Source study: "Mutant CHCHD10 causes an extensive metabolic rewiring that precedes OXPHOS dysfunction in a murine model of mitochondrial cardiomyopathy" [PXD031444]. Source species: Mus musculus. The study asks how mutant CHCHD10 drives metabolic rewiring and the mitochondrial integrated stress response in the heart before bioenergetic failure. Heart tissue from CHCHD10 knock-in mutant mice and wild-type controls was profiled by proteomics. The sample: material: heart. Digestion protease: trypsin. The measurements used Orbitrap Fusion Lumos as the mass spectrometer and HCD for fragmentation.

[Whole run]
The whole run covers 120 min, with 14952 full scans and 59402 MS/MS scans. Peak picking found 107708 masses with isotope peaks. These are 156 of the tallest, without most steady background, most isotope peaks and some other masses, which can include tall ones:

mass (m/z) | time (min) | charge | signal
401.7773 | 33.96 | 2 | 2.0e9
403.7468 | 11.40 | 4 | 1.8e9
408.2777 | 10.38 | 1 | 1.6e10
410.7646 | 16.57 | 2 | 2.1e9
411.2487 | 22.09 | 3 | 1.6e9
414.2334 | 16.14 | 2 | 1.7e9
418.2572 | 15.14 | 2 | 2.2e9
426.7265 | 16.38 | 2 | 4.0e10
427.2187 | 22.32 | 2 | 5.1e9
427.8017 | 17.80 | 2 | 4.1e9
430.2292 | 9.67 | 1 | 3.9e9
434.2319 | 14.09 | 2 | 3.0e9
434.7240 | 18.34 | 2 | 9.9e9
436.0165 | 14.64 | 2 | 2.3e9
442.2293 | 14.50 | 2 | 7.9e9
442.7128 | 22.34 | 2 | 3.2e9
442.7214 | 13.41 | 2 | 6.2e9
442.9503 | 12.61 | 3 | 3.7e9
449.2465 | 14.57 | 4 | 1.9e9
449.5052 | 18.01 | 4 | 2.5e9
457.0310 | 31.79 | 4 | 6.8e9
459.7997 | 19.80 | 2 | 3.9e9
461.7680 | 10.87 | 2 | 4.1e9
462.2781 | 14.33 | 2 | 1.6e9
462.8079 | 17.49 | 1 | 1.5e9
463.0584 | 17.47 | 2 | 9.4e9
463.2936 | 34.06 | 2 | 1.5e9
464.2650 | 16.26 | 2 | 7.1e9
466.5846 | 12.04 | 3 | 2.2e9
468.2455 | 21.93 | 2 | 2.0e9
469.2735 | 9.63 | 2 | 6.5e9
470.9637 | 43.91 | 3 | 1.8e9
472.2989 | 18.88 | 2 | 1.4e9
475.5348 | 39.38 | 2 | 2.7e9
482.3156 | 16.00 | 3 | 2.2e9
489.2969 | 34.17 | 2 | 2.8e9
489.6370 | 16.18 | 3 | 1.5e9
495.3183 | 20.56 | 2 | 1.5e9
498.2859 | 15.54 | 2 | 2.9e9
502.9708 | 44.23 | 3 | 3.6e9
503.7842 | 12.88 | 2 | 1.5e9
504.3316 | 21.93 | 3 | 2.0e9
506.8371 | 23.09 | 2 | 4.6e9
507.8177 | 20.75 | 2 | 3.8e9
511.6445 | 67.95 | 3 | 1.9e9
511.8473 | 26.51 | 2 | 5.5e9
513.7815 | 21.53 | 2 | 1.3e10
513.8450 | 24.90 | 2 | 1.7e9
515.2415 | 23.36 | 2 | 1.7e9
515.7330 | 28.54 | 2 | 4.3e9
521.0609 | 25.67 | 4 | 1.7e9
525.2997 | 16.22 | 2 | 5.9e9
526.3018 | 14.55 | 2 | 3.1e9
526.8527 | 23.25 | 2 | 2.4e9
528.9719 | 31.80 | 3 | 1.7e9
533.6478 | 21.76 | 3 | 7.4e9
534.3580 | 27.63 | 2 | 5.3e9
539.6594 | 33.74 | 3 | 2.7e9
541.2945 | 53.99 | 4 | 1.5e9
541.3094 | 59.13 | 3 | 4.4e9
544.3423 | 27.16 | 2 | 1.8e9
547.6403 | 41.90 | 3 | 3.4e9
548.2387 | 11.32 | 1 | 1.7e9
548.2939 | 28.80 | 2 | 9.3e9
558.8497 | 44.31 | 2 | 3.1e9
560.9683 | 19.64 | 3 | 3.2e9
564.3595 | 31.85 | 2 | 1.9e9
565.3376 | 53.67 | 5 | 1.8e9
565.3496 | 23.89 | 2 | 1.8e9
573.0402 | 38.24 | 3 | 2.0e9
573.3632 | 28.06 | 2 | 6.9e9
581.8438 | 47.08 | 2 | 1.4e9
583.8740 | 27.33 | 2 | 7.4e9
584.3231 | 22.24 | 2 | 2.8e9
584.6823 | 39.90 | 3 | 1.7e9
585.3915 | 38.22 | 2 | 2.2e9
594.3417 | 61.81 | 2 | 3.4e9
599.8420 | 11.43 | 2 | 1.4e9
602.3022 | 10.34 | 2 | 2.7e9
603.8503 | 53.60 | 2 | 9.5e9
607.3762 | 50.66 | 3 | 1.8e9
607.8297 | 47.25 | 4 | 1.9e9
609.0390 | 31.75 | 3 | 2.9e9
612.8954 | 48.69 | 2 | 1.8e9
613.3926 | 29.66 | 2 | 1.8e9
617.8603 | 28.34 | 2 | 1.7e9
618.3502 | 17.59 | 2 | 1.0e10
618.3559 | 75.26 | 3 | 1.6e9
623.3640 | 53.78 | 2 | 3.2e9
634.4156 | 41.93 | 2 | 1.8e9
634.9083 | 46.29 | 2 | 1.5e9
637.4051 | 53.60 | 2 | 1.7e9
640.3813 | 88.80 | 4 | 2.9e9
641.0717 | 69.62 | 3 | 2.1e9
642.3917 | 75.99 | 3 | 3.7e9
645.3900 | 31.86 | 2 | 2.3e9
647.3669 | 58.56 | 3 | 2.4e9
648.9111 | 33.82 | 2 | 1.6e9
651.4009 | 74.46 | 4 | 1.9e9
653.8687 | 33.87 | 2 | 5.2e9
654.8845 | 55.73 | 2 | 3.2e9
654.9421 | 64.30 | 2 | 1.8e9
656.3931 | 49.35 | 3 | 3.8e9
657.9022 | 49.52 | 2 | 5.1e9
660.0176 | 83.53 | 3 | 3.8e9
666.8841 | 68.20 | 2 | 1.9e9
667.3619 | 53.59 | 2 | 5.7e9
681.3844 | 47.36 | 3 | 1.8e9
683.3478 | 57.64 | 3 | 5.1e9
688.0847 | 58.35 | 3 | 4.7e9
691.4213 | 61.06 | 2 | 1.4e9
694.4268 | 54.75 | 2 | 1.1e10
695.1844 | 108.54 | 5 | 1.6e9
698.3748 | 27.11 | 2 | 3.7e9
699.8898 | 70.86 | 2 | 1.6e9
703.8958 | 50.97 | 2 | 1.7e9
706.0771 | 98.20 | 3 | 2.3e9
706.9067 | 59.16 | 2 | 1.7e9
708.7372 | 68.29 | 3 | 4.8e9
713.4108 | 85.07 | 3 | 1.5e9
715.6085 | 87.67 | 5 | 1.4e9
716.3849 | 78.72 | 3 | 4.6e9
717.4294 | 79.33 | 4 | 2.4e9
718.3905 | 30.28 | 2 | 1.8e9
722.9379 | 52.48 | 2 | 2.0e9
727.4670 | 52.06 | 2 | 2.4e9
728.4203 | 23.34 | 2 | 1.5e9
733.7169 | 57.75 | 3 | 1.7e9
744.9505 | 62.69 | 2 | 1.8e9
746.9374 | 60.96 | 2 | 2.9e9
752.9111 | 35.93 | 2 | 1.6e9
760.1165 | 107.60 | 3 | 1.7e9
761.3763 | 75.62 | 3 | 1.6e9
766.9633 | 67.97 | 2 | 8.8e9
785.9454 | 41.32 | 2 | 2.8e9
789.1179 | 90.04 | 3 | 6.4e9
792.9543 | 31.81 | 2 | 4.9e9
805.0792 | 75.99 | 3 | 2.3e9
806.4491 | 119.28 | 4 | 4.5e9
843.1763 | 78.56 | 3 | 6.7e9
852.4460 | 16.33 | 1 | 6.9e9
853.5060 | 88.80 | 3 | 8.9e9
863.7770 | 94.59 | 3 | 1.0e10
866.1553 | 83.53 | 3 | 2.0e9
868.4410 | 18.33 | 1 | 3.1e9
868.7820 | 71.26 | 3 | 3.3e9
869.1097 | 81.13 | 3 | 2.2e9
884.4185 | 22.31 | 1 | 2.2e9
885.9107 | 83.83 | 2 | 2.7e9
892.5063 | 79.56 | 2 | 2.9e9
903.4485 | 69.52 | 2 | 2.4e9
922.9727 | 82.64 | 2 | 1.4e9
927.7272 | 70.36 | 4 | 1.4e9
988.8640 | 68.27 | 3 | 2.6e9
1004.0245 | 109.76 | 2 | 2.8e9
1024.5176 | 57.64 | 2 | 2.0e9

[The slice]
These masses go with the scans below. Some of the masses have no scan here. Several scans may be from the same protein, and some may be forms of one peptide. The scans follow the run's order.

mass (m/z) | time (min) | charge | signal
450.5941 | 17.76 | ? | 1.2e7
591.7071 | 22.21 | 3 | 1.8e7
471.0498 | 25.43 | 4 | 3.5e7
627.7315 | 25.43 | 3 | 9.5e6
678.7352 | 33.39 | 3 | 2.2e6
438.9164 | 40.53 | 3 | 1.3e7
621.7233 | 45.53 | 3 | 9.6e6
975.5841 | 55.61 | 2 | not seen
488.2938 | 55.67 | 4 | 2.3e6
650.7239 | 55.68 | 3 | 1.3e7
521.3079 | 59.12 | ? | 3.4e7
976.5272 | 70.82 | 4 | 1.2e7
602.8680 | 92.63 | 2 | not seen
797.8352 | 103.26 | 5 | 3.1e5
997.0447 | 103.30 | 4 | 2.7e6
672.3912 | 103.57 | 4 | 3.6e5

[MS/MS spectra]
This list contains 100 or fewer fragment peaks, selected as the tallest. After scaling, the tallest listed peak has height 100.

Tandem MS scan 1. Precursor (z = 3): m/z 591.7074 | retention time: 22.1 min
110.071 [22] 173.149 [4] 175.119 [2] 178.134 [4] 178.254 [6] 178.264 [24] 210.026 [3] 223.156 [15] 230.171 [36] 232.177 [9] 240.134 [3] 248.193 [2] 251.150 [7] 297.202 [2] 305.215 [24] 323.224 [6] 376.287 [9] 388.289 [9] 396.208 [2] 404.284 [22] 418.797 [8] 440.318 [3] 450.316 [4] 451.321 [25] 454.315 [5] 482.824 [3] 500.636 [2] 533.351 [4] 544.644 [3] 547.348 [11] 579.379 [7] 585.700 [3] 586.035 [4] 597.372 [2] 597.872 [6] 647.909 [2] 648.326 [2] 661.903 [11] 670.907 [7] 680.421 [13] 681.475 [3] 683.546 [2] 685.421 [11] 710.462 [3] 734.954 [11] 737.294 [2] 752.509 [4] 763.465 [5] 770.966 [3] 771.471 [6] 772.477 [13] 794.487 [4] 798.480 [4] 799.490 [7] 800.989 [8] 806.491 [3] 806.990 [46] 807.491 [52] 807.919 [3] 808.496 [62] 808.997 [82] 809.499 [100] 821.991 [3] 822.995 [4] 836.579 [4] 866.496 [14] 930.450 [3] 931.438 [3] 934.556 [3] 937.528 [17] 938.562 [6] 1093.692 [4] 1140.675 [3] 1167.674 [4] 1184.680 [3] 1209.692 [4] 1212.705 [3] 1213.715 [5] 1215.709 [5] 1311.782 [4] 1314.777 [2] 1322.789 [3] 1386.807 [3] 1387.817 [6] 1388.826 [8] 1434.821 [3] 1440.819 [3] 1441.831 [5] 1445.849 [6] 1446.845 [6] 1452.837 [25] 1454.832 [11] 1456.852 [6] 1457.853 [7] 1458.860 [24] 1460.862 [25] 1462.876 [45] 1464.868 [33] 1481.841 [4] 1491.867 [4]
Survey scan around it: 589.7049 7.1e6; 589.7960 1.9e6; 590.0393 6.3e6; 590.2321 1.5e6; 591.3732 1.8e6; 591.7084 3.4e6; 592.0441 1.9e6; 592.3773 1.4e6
What each peak is: 451.321 [y1]; 579.379 [y2]; 680.421 [y3]; 866.496 [y5]; 937.528 [y6]; 685.421 [y7^2+]; 404.284 [b1]; 836.579 [b2]; 418.797 [b2^2+]; 454.315 [b3^2+]; 482.824 [b4^2+]; 1093.692 [b5]; 547.348 [b5^2+]; 597.872 [b6^2+]; 1322.789 [b7]; 661.903 [b7^2+]; 376.287 [a1]; 585.700 [precursor-H2O^3+]; 586.035 [precursor-NH3^3+]; 305.215 [whole tag]
Assignment: (tmtpro)-VK(tmtpro)AGETQK(tmtpro)
Chance of being right: 99%
From: Lipoprotein lipase (Lpl, P11152)

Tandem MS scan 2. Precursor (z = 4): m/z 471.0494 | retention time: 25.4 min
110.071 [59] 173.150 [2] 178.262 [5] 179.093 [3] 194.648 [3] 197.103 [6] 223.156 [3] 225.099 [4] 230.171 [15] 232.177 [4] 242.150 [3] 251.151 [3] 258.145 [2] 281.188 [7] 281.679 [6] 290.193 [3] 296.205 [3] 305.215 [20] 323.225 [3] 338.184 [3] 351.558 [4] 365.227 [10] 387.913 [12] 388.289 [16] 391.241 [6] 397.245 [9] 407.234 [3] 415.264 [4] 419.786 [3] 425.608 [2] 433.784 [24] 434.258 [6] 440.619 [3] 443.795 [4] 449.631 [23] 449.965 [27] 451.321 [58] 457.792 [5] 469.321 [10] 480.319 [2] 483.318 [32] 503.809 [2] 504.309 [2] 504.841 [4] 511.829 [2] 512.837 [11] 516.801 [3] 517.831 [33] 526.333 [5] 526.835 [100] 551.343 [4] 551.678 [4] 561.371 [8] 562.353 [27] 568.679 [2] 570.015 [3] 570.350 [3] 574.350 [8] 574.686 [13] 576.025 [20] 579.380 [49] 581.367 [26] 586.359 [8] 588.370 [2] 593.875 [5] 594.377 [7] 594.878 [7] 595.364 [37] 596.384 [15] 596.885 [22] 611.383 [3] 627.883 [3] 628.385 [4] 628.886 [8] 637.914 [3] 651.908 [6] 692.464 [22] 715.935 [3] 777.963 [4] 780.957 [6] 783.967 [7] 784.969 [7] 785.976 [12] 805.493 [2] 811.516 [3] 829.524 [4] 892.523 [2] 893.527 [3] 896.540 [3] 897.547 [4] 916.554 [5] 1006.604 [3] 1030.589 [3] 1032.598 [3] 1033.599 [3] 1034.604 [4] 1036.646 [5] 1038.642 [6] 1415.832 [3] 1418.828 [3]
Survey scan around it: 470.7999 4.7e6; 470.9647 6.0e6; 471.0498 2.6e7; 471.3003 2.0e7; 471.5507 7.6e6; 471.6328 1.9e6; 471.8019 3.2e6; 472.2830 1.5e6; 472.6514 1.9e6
What each peak is: 451.321 [y1]; 579.380 [y2]; 290.193 [y2^2+]; 692.464 [y3]; 829.524 [y4]; 415.264 [y4^2+]; 916.554 [y5]; 434.258 [b1]; 433.784 [b2^2+]; 483.318 [b3^2+]; 526.835 [b4^2+]; 595.364 [b5^2+]; 397.245 [b5^3+]; 651.908 [b6^2+]; 715.935 [b7^2+]; 561.371 [y2-H2O]; 562.353 [y2-NH3]; 281.679 [y2-NH3^2+]; 811.516 [y4-H2O]; 517.831 [b4-H2O^2+]; 586.359 [b5-H2O^2+]; 197.103 [internal SH-CO]; 223.156 [internal HL-CO]; 225.099 [internal SH]; 242.150 [internal LQ]; 251.151 [internal HL]; 338.184 [internal SHL]; 110.071 [Imm-H]; 305.215 [whole tag]
Assignment: (tmtpro)-EK(tmtpro)VSHLQK(tmtpro)
Chance of being right: 99%
From: Lipoprotein lipase (Lpl, P11152)

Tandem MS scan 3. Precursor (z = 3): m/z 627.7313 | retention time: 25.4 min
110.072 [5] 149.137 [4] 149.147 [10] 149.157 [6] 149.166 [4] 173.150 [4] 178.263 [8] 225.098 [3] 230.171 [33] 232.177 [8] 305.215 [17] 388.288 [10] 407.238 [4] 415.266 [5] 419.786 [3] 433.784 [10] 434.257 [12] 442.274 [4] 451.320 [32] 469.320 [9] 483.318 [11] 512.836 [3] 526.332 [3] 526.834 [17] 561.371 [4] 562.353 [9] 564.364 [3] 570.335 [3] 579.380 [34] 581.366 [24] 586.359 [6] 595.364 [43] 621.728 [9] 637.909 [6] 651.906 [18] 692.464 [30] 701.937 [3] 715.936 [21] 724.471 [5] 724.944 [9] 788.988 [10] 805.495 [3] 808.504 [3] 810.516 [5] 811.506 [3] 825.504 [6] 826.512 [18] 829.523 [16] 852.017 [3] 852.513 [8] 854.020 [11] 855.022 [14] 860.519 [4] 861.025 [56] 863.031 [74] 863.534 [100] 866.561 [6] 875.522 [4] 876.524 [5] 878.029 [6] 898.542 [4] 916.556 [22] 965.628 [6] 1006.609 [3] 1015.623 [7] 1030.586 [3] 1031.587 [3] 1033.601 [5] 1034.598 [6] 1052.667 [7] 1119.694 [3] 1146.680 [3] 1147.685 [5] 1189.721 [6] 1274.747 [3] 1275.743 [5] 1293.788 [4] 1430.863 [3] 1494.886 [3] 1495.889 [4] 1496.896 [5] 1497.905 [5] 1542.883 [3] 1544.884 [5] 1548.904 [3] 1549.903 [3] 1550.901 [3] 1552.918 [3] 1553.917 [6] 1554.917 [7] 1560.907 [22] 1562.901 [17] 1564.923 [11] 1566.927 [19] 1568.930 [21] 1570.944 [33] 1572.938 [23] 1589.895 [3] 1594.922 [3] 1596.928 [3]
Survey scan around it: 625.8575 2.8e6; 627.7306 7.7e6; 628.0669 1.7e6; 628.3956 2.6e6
The same neutral mass as scan 2, at another charge and at about the same time. Recurring here: scan 2's b6^2+, b7^2+, y1, y2, y3, y4, y4^2+ and y5.
What each peak is: 451.320 [y1]; 579.380 [y2]; 692.464 [y3]; 829.523 [y4]; 415.266 [y4^2+]; 916.556 [y5]; 1015.623 [y6]; 724.471 [y7^2+]; 434.257 [b1]; 866.561 [b2]; 433.784 [b2^2+]; 965.628 [b3]; 483.318 [b3^2+]; 1052.667 [b4]; 526.834 [b4^2+]; 1189.721 [b5]; 595.364 [b5^2+]; 651.906 [b6^2+]; 1430.863 [b7]; 715.936 [b7^2+]; 561.371 [y2-H2O]; 562.353 [y2-NH3]; 898.542 [y5-H2O]; 586.359 [b5-H2O^2+]; 621.728 [precursor-H2O^3+]; 110.072 [Imm-H]; 305.215 [whole tag]
Assignment: (tmtpro)-EK(tmtpro)VSHLQK(tmtpro)
Chance of being right: 99%
From: Lipoprotein lipase (Lpl, P11152)

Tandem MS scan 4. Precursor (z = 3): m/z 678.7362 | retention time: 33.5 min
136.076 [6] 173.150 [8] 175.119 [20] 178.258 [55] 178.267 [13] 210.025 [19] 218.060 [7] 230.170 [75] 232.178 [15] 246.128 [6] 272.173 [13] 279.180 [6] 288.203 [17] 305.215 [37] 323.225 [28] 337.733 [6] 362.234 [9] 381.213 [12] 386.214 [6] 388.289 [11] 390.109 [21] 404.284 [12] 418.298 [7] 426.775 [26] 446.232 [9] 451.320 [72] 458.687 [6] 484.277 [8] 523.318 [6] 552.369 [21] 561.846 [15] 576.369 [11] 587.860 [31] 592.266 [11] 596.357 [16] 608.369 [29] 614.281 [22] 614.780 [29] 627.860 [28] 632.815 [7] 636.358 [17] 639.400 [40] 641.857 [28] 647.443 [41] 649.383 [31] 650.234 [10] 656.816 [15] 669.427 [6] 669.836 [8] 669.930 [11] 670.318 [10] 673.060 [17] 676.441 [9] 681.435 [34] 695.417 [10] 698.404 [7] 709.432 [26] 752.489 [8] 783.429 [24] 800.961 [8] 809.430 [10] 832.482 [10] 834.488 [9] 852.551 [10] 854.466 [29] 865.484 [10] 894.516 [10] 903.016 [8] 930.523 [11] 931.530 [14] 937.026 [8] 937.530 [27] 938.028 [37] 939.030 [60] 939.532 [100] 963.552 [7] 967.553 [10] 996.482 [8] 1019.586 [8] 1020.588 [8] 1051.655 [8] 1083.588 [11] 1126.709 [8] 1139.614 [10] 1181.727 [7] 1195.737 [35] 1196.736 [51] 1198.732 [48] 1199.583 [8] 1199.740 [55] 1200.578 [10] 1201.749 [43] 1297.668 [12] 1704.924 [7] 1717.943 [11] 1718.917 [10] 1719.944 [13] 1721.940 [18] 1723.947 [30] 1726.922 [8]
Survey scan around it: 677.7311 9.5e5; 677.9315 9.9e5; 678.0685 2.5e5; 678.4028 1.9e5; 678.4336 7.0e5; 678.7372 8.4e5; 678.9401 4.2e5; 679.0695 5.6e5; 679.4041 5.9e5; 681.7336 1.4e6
What each peak is: 451.320 [y1]; 552.369 [y2]; 639.400 [y3]; 752.489 [y4]; 1083.588 [y7]; 1297.668 [y9]; 852.551 [b2]; 426.775 [b2^2+]; 561.846 [b5^2+]; 641.857 [b6^2+]; 698.404 [b7^2+]; 894.516 [y5-H2O]; 783.429 [b9-H2O^2+]; 673.060 [precursor-NH3^3+]; 305.215 [whole tag]
Assignment: (tmtpro)-K(tmtpro)DVGNC(cam)ISTK(tmtpro)
Chance of being right: 99%
From: Protein 4.2 (Epb42, P49222)

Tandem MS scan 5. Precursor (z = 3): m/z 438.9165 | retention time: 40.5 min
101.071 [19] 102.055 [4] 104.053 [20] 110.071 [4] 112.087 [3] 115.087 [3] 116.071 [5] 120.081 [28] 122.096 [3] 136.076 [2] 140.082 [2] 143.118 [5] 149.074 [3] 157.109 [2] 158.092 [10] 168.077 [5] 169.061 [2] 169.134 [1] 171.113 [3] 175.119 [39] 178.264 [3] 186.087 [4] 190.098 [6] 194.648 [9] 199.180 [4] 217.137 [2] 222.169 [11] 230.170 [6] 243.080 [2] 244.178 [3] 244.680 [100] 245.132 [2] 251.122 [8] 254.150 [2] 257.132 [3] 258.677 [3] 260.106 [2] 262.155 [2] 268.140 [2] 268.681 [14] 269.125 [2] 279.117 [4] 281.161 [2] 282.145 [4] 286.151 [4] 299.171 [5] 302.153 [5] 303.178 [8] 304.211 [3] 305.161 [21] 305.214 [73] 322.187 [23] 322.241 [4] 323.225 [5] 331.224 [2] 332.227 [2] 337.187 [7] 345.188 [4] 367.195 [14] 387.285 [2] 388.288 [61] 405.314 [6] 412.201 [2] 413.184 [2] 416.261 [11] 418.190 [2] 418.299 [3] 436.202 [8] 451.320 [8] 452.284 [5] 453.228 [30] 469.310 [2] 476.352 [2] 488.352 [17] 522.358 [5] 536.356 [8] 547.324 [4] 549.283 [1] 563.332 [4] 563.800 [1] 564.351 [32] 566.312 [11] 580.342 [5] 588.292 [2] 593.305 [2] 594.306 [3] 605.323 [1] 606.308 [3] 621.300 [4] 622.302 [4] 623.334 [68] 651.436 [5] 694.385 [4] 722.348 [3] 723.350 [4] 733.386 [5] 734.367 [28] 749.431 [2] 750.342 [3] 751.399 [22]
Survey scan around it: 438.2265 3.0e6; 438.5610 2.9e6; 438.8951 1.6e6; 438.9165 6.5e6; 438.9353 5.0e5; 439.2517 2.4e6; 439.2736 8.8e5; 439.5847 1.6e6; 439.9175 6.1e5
What each peak is: none
Assignment: unknown

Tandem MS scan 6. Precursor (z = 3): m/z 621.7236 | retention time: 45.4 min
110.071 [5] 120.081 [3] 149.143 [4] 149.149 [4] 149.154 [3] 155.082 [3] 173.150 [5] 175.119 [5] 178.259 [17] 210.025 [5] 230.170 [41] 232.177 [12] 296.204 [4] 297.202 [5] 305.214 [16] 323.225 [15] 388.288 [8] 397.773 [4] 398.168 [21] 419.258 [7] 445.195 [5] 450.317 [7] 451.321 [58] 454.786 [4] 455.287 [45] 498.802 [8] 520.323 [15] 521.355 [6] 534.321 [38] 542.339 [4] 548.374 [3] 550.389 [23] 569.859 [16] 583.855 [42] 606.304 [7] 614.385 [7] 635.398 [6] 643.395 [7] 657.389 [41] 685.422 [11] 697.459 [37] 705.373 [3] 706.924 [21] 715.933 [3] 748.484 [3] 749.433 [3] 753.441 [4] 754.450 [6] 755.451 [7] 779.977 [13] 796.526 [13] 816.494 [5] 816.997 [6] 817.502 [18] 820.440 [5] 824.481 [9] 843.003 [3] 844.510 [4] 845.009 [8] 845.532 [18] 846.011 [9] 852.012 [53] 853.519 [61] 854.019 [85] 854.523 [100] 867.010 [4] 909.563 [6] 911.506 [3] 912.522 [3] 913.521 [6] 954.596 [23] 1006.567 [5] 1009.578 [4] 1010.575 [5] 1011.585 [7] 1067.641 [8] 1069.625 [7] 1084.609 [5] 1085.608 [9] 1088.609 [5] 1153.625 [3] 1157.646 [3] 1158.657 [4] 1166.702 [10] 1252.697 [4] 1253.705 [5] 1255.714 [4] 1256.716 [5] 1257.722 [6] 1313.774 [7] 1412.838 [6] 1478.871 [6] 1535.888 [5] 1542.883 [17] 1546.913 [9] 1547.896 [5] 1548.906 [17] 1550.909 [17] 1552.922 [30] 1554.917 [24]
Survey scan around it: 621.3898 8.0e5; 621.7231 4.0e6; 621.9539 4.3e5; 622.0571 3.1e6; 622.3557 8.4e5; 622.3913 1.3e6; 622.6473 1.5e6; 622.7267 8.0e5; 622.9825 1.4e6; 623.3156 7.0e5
What each peak is: 451.321 [y1]; 550.389 [y2]; 697.459 [y3]; 796.526 [y4]; 954.596 [y6]; 1069.625 [y7]; 397.773 [b2^2+]; 909.563 [b3]; 455.287 [b3^2+]; 498.802 [b4^2+]; 1067.641 [b5]; 534.321 [b5^2+]; 1166.702 [b6]; 583.855 [b6^2+]; 1313.774 [b7]; 657.389 [b7^2+]; 1412.838 [b8]; 706.924 [b8^2+]; 120.081 [Imm-F]; 305.214 [whole tag]
Assignment: (tmtpro)-GK(tmtpro)DSAVFVK(tmtpro)
Chance of being right: 99%
From: Lipoprotein lipase (Lpl, P11152)

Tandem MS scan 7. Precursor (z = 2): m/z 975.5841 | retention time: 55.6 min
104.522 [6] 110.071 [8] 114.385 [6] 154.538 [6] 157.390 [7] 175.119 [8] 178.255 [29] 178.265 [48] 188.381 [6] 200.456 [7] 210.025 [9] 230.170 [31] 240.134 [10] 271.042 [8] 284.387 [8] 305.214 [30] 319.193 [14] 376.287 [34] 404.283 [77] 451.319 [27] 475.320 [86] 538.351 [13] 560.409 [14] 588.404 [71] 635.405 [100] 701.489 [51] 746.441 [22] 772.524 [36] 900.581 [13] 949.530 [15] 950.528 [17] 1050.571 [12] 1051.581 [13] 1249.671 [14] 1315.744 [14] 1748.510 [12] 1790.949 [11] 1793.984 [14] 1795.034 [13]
What each peak is: 451.319 [y1]; 538.351 [y2]; 635.405 [y3]; 949.530 [y6]; 1050.571 [y7]; 1249.671 [y9]; 404.283 [b1]; 475.320 [b2]; 588.404 [b3]; 701.489 [b4]; 772.524 [b5]; 900.581 [b6]; 1315.744 [b10]; 746.441 [y4-NH3]; 376.287 [a1]; 560.409 [a3]; 305.214 [whole tag]; 950.528 [y6 isotope]; 1051.581 [y7 isotope]
Assignment: (tmtpro)-VALIAQTGEQPSK(tmtpro)
Chance of being right: 99%
From: Protein 4.2 (Epb42, P49222)

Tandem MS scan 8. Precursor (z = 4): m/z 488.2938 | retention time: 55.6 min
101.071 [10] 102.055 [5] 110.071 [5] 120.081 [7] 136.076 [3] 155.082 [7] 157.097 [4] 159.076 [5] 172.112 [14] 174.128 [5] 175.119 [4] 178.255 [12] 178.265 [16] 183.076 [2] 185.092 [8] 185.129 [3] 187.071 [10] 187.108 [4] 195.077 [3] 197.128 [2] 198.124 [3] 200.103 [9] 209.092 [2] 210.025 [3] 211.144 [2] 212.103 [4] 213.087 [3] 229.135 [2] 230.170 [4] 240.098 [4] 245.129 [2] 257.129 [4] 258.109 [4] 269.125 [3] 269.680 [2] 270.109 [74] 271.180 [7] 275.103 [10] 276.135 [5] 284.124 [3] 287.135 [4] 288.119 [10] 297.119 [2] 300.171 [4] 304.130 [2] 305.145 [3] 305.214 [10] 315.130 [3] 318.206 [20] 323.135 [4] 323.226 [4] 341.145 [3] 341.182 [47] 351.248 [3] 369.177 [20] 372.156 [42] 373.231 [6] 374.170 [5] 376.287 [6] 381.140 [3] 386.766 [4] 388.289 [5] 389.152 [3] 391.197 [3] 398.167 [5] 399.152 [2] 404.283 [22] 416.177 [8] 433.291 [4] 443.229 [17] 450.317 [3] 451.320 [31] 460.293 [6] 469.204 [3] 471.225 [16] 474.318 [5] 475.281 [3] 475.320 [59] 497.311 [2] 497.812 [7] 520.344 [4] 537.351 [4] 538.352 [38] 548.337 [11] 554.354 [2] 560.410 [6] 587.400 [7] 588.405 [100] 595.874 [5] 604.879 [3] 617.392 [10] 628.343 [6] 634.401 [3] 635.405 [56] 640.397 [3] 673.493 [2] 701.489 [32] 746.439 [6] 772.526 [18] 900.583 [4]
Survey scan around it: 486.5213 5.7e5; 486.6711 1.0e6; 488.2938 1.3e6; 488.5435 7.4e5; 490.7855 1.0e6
The same neutral mass as scan 7, at another charge and at about the same time. Shared peaks include that scan's b2, b3, b4, b5, b6, y1, y2 and y3.
What each peak is: 451.320 [y1]; 538.352 [y2]; 269.680 [y2^2+]; 635.405 [y3]; 318.206 [y3^2+]; 404.283 [b1]; 475.320 [b2]; 588.405 [b3]; 701.489 [b4]; 772.526 [b5]; 900.583 [b6]; 520.344 [y2-H2O]; 617.392 [y3-H2O]; 746.439 [y4-NH3]; 373.231 [y4-H2O^2+]; 376.287 [a1]; 560.410 [a3]; 673.493 [a4]; 157.097 [internal PS-CO]; 159.076 [internal TG]; 185.092 [internal PS]; 185.129 [internal AL]; 187.071 [internal GE]; 200.103 [internal AQ]; 240.098 [internal EQ-H2O]; 258.109 [internal EQ]; 269.125 [internal QTG-H2O]; 270.109 [internal TGE-H2O]; 287.135 [internal QTG]; 288.119 [internal TGE]; 297.119 [internal GEQ-H2O]; 315.130 [internal GEQ]; 416.177 [internal QTGE]; 101.071 [Imm-Q]; 102.055 [Imm-E]; 305.214 [whole tag]
Assignment: (tmtpro)-VALIAQTGEQPSK(tmtpro)
Chance of being right: 99%
From: Protein 4.2 (Epb42, P49222)

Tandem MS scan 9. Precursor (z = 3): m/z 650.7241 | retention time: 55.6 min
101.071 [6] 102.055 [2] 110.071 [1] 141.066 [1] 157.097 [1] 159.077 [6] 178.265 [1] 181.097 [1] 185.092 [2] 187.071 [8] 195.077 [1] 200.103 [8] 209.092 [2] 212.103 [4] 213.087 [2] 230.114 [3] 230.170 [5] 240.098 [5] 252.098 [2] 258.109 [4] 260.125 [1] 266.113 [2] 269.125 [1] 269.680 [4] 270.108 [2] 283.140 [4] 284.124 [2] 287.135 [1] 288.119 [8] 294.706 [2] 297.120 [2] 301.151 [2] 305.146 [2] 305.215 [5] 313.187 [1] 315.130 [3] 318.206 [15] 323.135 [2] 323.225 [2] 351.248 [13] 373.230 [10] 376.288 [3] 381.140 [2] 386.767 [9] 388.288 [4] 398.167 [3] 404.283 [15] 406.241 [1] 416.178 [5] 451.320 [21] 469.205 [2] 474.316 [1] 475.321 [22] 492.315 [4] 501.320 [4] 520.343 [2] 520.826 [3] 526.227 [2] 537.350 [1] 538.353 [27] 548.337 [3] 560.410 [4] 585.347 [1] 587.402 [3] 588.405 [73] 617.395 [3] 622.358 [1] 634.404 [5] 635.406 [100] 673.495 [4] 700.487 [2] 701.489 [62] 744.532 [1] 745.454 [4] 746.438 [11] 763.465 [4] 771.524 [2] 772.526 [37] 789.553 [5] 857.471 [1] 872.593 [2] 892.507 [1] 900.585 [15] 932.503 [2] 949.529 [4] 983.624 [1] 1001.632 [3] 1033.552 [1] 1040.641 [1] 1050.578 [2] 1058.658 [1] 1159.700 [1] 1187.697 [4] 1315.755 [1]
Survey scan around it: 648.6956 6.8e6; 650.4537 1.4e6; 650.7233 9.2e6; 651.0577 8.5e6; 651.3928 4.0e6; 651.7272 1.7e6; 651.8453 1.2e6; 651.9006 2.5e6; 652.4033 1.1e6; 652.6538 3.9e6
The same neutral mass as scan 7, at another charge and at about the same time. Recurring here: scan 7's b5, b6, b10, y1, y2, y3, y6 and y7.
What each peak is: 451.320 [y1]; 538.353 [y2]; 269.680 [y2^2+]; 635.406 [y3]; 318.206 [y3^2+]; 763.465 [y4]; 892.507 [y5]; 949.529 [y6]; 1050.578 [y7]; 404.283 [b1]; 475.321 [b2]; 588.405 [b3]; 701.489 [b4]; 772.526 [b5]; 900.585 [b6]; 1001.632 [b7]; 1058.658 [b8]; 1187.697 [b9]; 1315.755 [b10]; 520.343 [y2-H2O]; 617.395 [y3-H2O]; 745.454 [y4-H2O]; 746.438 [y4-NH3]; 373.230 [y4-H2O^2+]; 932.503 [y6-NH3]; 1033.552 [y7-NH3]; 983.624 [b7-H2O]; 1040.641 [b8-H2O]; 376.288 [a1]; 560.410 [a3]; 673.495 [a4]; 744.532 [a5]; 872.593 [a6]; 1159.700 [a9]; 141.066 [internal TG-H2O]; 157.097 [internal PS-CO]; 159.077 [internal TG]; 185.092 [internal PS]; 187.071 [internal GE]; 200.103 [internal AQ]; 212.103 [internal QT-H2O]; 230.114 [internal QT]; 240.098 [internal EQ-H2O]; 258.109 [internal EQ]; 269.125 [internal QTG-H2O]; 270.108 [internal TGE-H2O]; 283.140 [internal AQT-H2O]; 287.135 [internal QTG]; 288.119 [internal TGE]; 297.120 [internal GEQ-H2O]; 301.151 [internal AQT]; 313.187 [internal IAQ]; 315.130 [internal GEQ]; 416.178 [internal QTGE]; 101.071 [Imm-Q]; 102.055 [Imm-E]; 305.215 [whole tag]
Assignment: (tmtpro)-VALIAQTGEQPSK(tmtpro)
Chance of being right: 99%
From: Protein 4.2 (Epb42, P49222)

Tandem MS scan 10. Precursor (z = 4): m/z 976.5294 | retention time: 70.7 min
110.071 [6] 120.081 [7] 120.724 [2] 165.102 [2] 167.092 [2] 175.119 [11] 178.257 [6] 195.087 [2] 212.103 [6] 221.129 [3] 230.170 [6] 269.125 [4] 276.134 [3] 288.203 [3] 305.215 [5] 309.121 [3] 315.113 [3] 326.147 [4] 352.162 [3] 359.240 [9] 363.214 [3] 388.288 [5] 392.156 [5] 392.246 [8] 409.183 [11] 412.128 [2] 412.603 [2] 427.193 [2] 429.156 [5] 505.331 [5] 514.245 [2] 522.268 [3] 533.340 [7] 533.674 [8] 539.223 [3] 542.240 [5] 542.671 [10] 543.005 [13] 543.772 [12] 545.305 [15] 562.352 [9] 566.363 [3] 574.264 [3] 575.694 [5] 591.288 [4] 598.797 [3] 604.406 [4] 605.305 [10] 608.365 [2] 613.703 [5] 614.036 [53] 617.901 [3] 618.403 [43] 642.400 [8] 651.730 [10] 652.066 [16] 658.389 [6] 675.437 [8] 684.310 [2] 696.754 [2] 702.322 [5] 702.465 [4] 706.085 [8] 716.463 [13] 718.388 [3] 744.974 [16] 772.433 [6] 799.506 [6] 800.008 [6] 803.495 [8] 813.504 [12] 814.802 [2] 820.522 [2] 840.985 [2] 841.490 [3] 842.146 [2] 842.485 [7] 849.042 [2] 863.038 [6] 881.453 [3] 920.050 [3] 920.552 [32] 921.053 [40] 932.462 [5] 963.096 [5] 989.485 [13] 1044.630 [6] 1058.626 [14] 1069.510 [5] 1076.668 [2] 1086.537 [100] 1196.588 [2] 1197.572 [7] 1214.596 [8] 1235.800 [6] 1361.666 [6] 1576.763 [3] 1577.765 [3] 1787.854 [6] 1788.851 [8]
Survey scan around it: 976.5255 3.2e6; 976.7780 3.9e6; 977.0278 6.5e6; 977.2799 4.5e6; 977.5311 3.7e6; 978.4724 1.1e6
What each peak is: 175.119 [y1]; 288.203 [y2]; 359.240 [y3]; 545.305 [y5]; 658.389 [y6]; 772.433 [y7]; 932.462 [y8]; 989.485 [y9]; 1086.537 [y10]; 543.772 [y10^2+]; 1214.596 [y11]; 1361.666 [y12]; 1576.763 [y15]; 1787.854 [y17]; 392.246 [b1]; 505.331 [b2]; 562.352 [b3]; 675.437 [b4]; 803.495 [b5]; 1235.800 [b6]; 618.403 [b6^2+]; 716.463 [b8^2+]; 744.974 [b9^2+]; 813.504 [b10^2+]; 542.671 [b10^3+]; 863.038 [b11^2+]; 575.694 [b11^3+]; 920.552 [b12^2+]; 614.036 [b12^3+]; 651.730 [b13^3+]; 1058.626 [b14^2+]; 706.085 [b14^3+]; 1069.510 [y10-NH3]; 1196.588 [y11-H2O]; 1197.572 [y11-NH3]; 598.797 [y11-H2O^2+]; 167.092 [internal GH-CO]; 195.087 [internal GH]; 212.103 [internal PN]; 269.125 [internal PNG]; 276.134 [internal FQ]; 315.113 [internal PGC(cam)]; 326.147 [internal PNGG]; 352.162 [internal HVD]; 409.183 [internal GHVD]; 427.193 [internal PNGGT]; 429.156 [internal PGC(cam)N]; 542.240 [internal PGC(cam)NI]; 574.264 [internal PNGGTF]; 605.305 [internal PVGHVD]; 110.071 [Imm-H]; 120.081 [Imm-F]; 305.215 [whole tag]; 543.005 [b10^3+ isotope]; 652.066 [b13^3+ isotope]; 921.053 [b12^2+ isotope]; 1577.765 [y15 isotope]; 1788.851 [y17 isotope]
Assignment: (tmtpro)-SIGIQK(tmtpro)PVGHVDIYPNGGTFQPGC(cam)NIGEAIR
Chance of being right: 99%
From: Lipoprotein lipase (Lpl, P11152)

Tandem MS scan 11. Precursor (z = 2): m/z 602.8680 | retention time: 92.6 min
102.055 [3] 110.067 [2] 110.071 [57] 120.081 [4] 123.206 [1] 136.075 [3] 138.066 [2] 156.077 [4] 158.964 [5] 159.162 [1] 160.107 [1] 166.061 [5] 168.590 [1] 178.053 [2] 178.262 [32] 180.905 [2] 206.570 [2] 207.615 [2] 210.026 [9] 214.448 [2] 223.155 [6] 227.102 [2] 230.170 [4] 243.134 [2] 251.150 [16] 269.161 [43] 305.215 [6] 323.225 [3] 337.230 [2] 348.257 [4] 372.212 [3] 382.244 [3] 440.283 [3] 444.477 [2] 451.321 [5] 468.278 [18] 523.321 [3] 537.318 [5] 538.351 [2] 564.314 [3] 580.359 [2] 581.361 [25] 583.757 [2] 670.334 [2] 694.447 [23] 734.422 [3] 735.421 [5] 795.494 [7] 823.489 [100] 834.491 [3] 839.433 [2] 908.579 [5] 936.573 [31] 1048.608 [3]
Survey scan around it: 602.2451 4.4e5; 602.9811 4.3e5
What each peak is: 269.161 [y2]; 382.244 [y3]; 468.278 [b1]; 581.361 [b2]; 694.447 [b3]; 823.489 [b4]; 936.573 [b5]; 537.318 [b6^2+]; 251.150 [y2-H2O]; 440.283 [a1]; 795.494 [a4]; 908.579 [a5]; 243.134 [internal LE]; 102.055 [Imm-E]; 110.071 [Imm-H]; 136.075 [Imm-Y]; 305.215 [whole tag]
Assignment: (tmtpro)-YLLEIHL
Chance of being right: 99%
From: Protein mono-ADP-ribosyltransferase PARP3 (Parp3, Q3ULW8)

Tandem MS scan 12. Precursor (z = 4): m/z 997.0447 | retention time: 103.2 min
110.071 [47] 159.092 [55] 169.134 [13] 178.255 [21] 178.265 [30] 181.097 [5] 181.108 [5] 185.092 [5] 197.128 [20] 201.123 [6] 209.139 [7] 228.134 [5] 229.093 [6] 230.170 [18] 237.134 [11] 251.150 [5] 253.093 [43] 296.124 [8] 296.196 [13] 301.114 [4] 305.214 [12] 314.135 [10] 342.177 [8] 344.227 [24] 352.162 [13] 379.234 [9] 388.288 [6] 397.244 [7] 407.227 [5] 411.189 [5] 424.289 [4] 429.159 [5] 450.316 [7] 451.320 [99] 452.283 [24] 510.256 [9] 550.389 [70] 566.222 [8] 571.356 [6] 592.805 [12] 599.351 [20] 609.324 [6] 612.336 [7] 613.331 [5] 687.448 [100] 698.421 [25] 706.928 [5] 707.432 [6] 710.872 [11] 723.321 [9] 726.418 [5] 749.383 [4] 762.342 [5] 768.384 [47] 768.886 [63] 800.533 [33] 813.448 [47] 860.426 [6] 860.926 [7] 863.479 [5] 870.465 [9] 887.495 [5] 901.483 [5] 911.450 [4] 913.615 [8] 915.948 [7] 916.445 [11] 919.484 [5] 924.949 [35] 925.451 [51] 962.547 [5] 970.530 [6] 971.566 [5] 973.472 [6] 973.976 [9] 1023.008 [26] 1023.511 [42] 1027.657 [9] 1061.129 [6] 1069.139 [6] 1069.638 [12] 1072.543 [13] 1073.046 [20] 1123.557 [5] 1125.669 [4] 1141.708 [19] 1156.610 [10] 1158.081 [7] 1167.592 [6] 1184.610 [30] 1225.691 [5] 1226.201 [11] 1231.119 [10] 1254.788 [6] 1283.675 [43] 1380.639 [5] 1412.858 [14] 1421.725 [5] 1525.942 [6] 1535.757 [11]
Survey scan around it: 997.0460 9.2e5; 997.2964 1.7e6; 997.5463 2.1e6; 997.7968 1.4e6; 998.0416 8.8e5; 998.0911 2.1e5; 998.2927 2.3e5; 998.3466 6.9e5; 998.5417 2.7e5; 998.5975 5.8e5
What each peak is: 451.320 [y1]; 550.389 [y2]; 687.448 [y3]; 344.227 [y3^2+]; 800.533 [y4]; 913.615 [y5]; 305.214 [y5^3+]; 1027.657 [y6]; 1141.708 [y7]; 571.356 [y7^2+]; 1254.788 [y8]; 1412.858 [y10]; 706.928 [y10^2+]; 1525.942 [y11]; 1069.139 [y17^2+]; 1225.691 [y20^2+]; 452.283 [b1]; 599.351 [b2]; 698.421 [b3]; 813.448 [b4]; 870.465 [b5]; 1184.610 [b7]; 1283.675 [b8]; 710.872 [b9^2+]; 1535.757 [b10]; 768.384 [b10^2+]; 860.426 [b12^2+]; 924.949 [b13^2+]; 973.472 [b14^2+]; 1023.008 [b15^2+]; 1072.543 [b16^2+]; 915.948 [b13-H2O^2+]; 1158.081 [b18-NH3^2+]; 424.289 [a1]; 1156.610 [a7]; 169.134 [internal PV-CO]; 185.092 [internal PS]; 197.128 [internal PV]; 201.123 [internal VT]; 209.139 [internal VH-CO]; 228.134 [internal IN]; 229.093 [internal NN]; 237.134 [internal VH]; 251.150 [internal IH]; 253.093 [internal HD]; 296.124 [internal PSE-H2O]; 296.196 [internal PVV]; 301.114 [internal DGQ]; 314.135 [internal PSE]; 342.177 [internal INN]; 352.162 [internal VHD]; 397.244 [internal PVVT]; 411.189 [internal PSEP]; 429.159 [internal DPSE]; 510.256 [internal PSEPV]; 609.324 [internal PSEPVV]; 612.336 [internal PVVTSQ]; 110.071 [Imm-H]; 159.092 [Imm-W]; 707.432 [y10^2+ isotope]; 768.886 [b10^2+ isotope]; 860.926 [b12^2+ isotope]; 916.445 [b13-H2O^2+ isotope]; 925.451 [b13^2+ isotope]; 973.976 [b14^2+ isotope]; 1023.511 [b15^2+ isotope]; 1069.638 [y17^2+ isotope]; 1073.046 [b16^2+ isotope]; 1226.201 [y20^2+ isotope]
Assignment: (tmtpro)-FFVDGQWVHDPSEPVVTSQLGTINNLIHVK(tmtpro)
Chance of being right: 99%
From: 5'-AMP-activated protein kinase subunit beta-2 (Prkab2, Q6PAM0)

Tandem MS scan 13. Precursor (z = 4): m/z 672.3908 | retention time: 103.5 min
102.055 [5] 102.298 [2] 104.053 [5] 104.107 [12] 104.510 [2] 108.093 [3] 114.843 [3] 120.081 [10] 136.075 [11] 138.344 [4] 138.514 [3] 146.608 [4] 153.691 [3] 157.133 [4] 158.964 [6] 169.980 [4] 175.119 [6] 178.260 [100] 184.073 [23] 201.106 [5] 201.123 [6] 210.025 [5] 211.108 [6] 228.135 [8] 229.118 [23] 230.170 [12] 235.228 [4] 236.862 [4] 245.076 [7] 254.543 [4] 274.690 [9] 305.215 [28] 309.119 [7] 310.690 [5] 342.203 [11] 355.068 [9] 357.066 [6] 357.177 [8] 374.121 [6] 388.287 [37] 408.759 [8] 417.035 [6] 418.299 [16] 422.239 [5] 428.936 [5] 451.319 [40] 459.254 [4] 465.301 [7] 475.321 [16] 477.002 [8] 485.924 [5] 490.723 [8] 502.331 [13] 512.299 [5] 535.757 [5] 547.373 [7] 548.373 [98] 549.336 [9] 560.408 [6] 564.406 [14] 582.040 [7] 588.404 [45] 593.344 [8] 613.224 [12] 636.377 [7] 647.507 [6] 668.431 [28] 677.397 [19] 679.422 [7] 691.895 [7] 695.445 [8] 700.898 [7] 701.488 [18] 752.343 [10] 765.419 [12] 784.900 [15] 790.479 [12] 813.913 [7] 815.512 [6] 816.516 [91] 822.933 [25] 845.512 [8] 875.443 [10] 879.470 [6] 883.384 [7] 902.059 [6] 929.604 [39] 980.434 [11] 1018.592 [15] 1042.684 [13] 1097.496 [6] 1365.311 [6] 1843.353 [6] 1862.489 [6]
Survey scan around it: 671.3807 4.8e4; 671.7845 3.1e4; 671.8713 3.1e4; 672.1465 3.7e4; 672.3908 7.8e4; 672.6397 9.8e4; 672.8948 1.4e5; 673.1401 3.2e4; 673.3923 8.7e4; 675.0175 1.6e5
What each peak is: 451.319 [y1]; 548.373 [y2]; 274.690 [y2^2+]; 636.377 [y5^2+]; 700.898 [y6^2+]; 765.419 [y7^2+]; 822.933 [y8^2+]; 879.470 [y9^2+]; 418.299 [b1]; 475.321 [b2]; 588.404 [b3]; 701.488 [b4]; 816.516 [b5]; 929.604 [b6]; 1042.684 [b7]; 691.895 [y6-H2O^2+]; 560.408 [a3]; 342.203 [internal ILD]; 374.121 [internal DEE]; 102.055 [Imm-E]; 104.053 [Imm-M]; 305.215 [whole tag]
Assignment: (tmtpro)-LGILDLLDEEC(cam)K(tmtpro)MPK(tmtpro)
Chance of being right: 99%
From: Unconventional myosin-Va (Myo5a, Q99104)

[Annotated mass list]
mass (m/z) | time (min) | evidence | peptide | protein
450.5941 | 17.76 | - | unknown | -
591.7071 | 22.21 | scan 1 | (tmtpro)-VK(tmtpro)AGETQK(tmtpro) | Lpl
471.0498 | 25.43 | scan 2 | (tmtpro)-EK(tmtpro)VSHLQK(tmtpro) | Lpl
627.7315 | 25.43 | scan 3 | (tmtpro)-EK(tmtpro)VSHLQK(tmtpro) | Lpl
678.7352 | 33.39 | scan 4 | (tmtpro)-K(tmtpro)DVGNC(cam)ISTK(tmtpro) | Epb42
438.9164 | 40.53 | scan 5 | unknown | -
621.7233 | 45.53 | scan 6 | (tmtpro)-GK(tmtpro)DSAVFVK(tmtpro) | Lpl
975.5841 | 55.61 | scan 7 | (tmtpro)-VALIAQTGEQPSK(tmtpro) | Epb42
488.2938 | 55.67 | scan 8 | (tmtpro)-VALIAQTGEQPSK(tmtpro) | Epb42
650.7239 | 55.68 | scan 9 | (tmtpro)-VALIAQTGEQPSK(tmtpro) | Epb42
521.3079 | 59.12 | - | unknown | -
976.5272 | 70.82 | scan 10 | (tmtpro)-SIGIQK(tmtpro)PVGHVDIYPNGGTFQPGC(cam)NIGEAIR | Lpl
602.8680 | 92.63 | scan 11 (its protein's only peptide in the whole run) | (tmtpro)-YLLEIHL | Parp3 (rests on one peptide)
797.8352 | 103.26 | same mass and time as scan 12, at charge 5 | (tmtpro)-FFVDGQWVHDPSEPVVTSQLGTINNLIHVK(tmtpro) | Prkab2
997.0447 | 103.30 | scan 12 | (tmtpro)-FFVDGQWVHDPSEPVVTSQLGTINNLIHVK(tmtpro) | Prkab2
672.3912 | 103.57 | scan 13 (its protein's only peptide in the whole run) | (tmtpro)-LGILDLLDEEC(cam)K(tmtpro)MPK(tmtpro) | Myo5a (rests on one peptide)

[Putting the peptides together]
- Scans 1, 2, 3, 6 and 10: 4 peptides of Lipoprotein lipase (Lpl, P11152). These scans cover residues 220-250, 433-440 and 448-464 of its 474 residues.
- Scans 4, 7, 8 and 9: 2 peptides of Protein 4.2 (Epb42, P49222). These scans cover residues 59-71 and 412-421 of its 691 residues.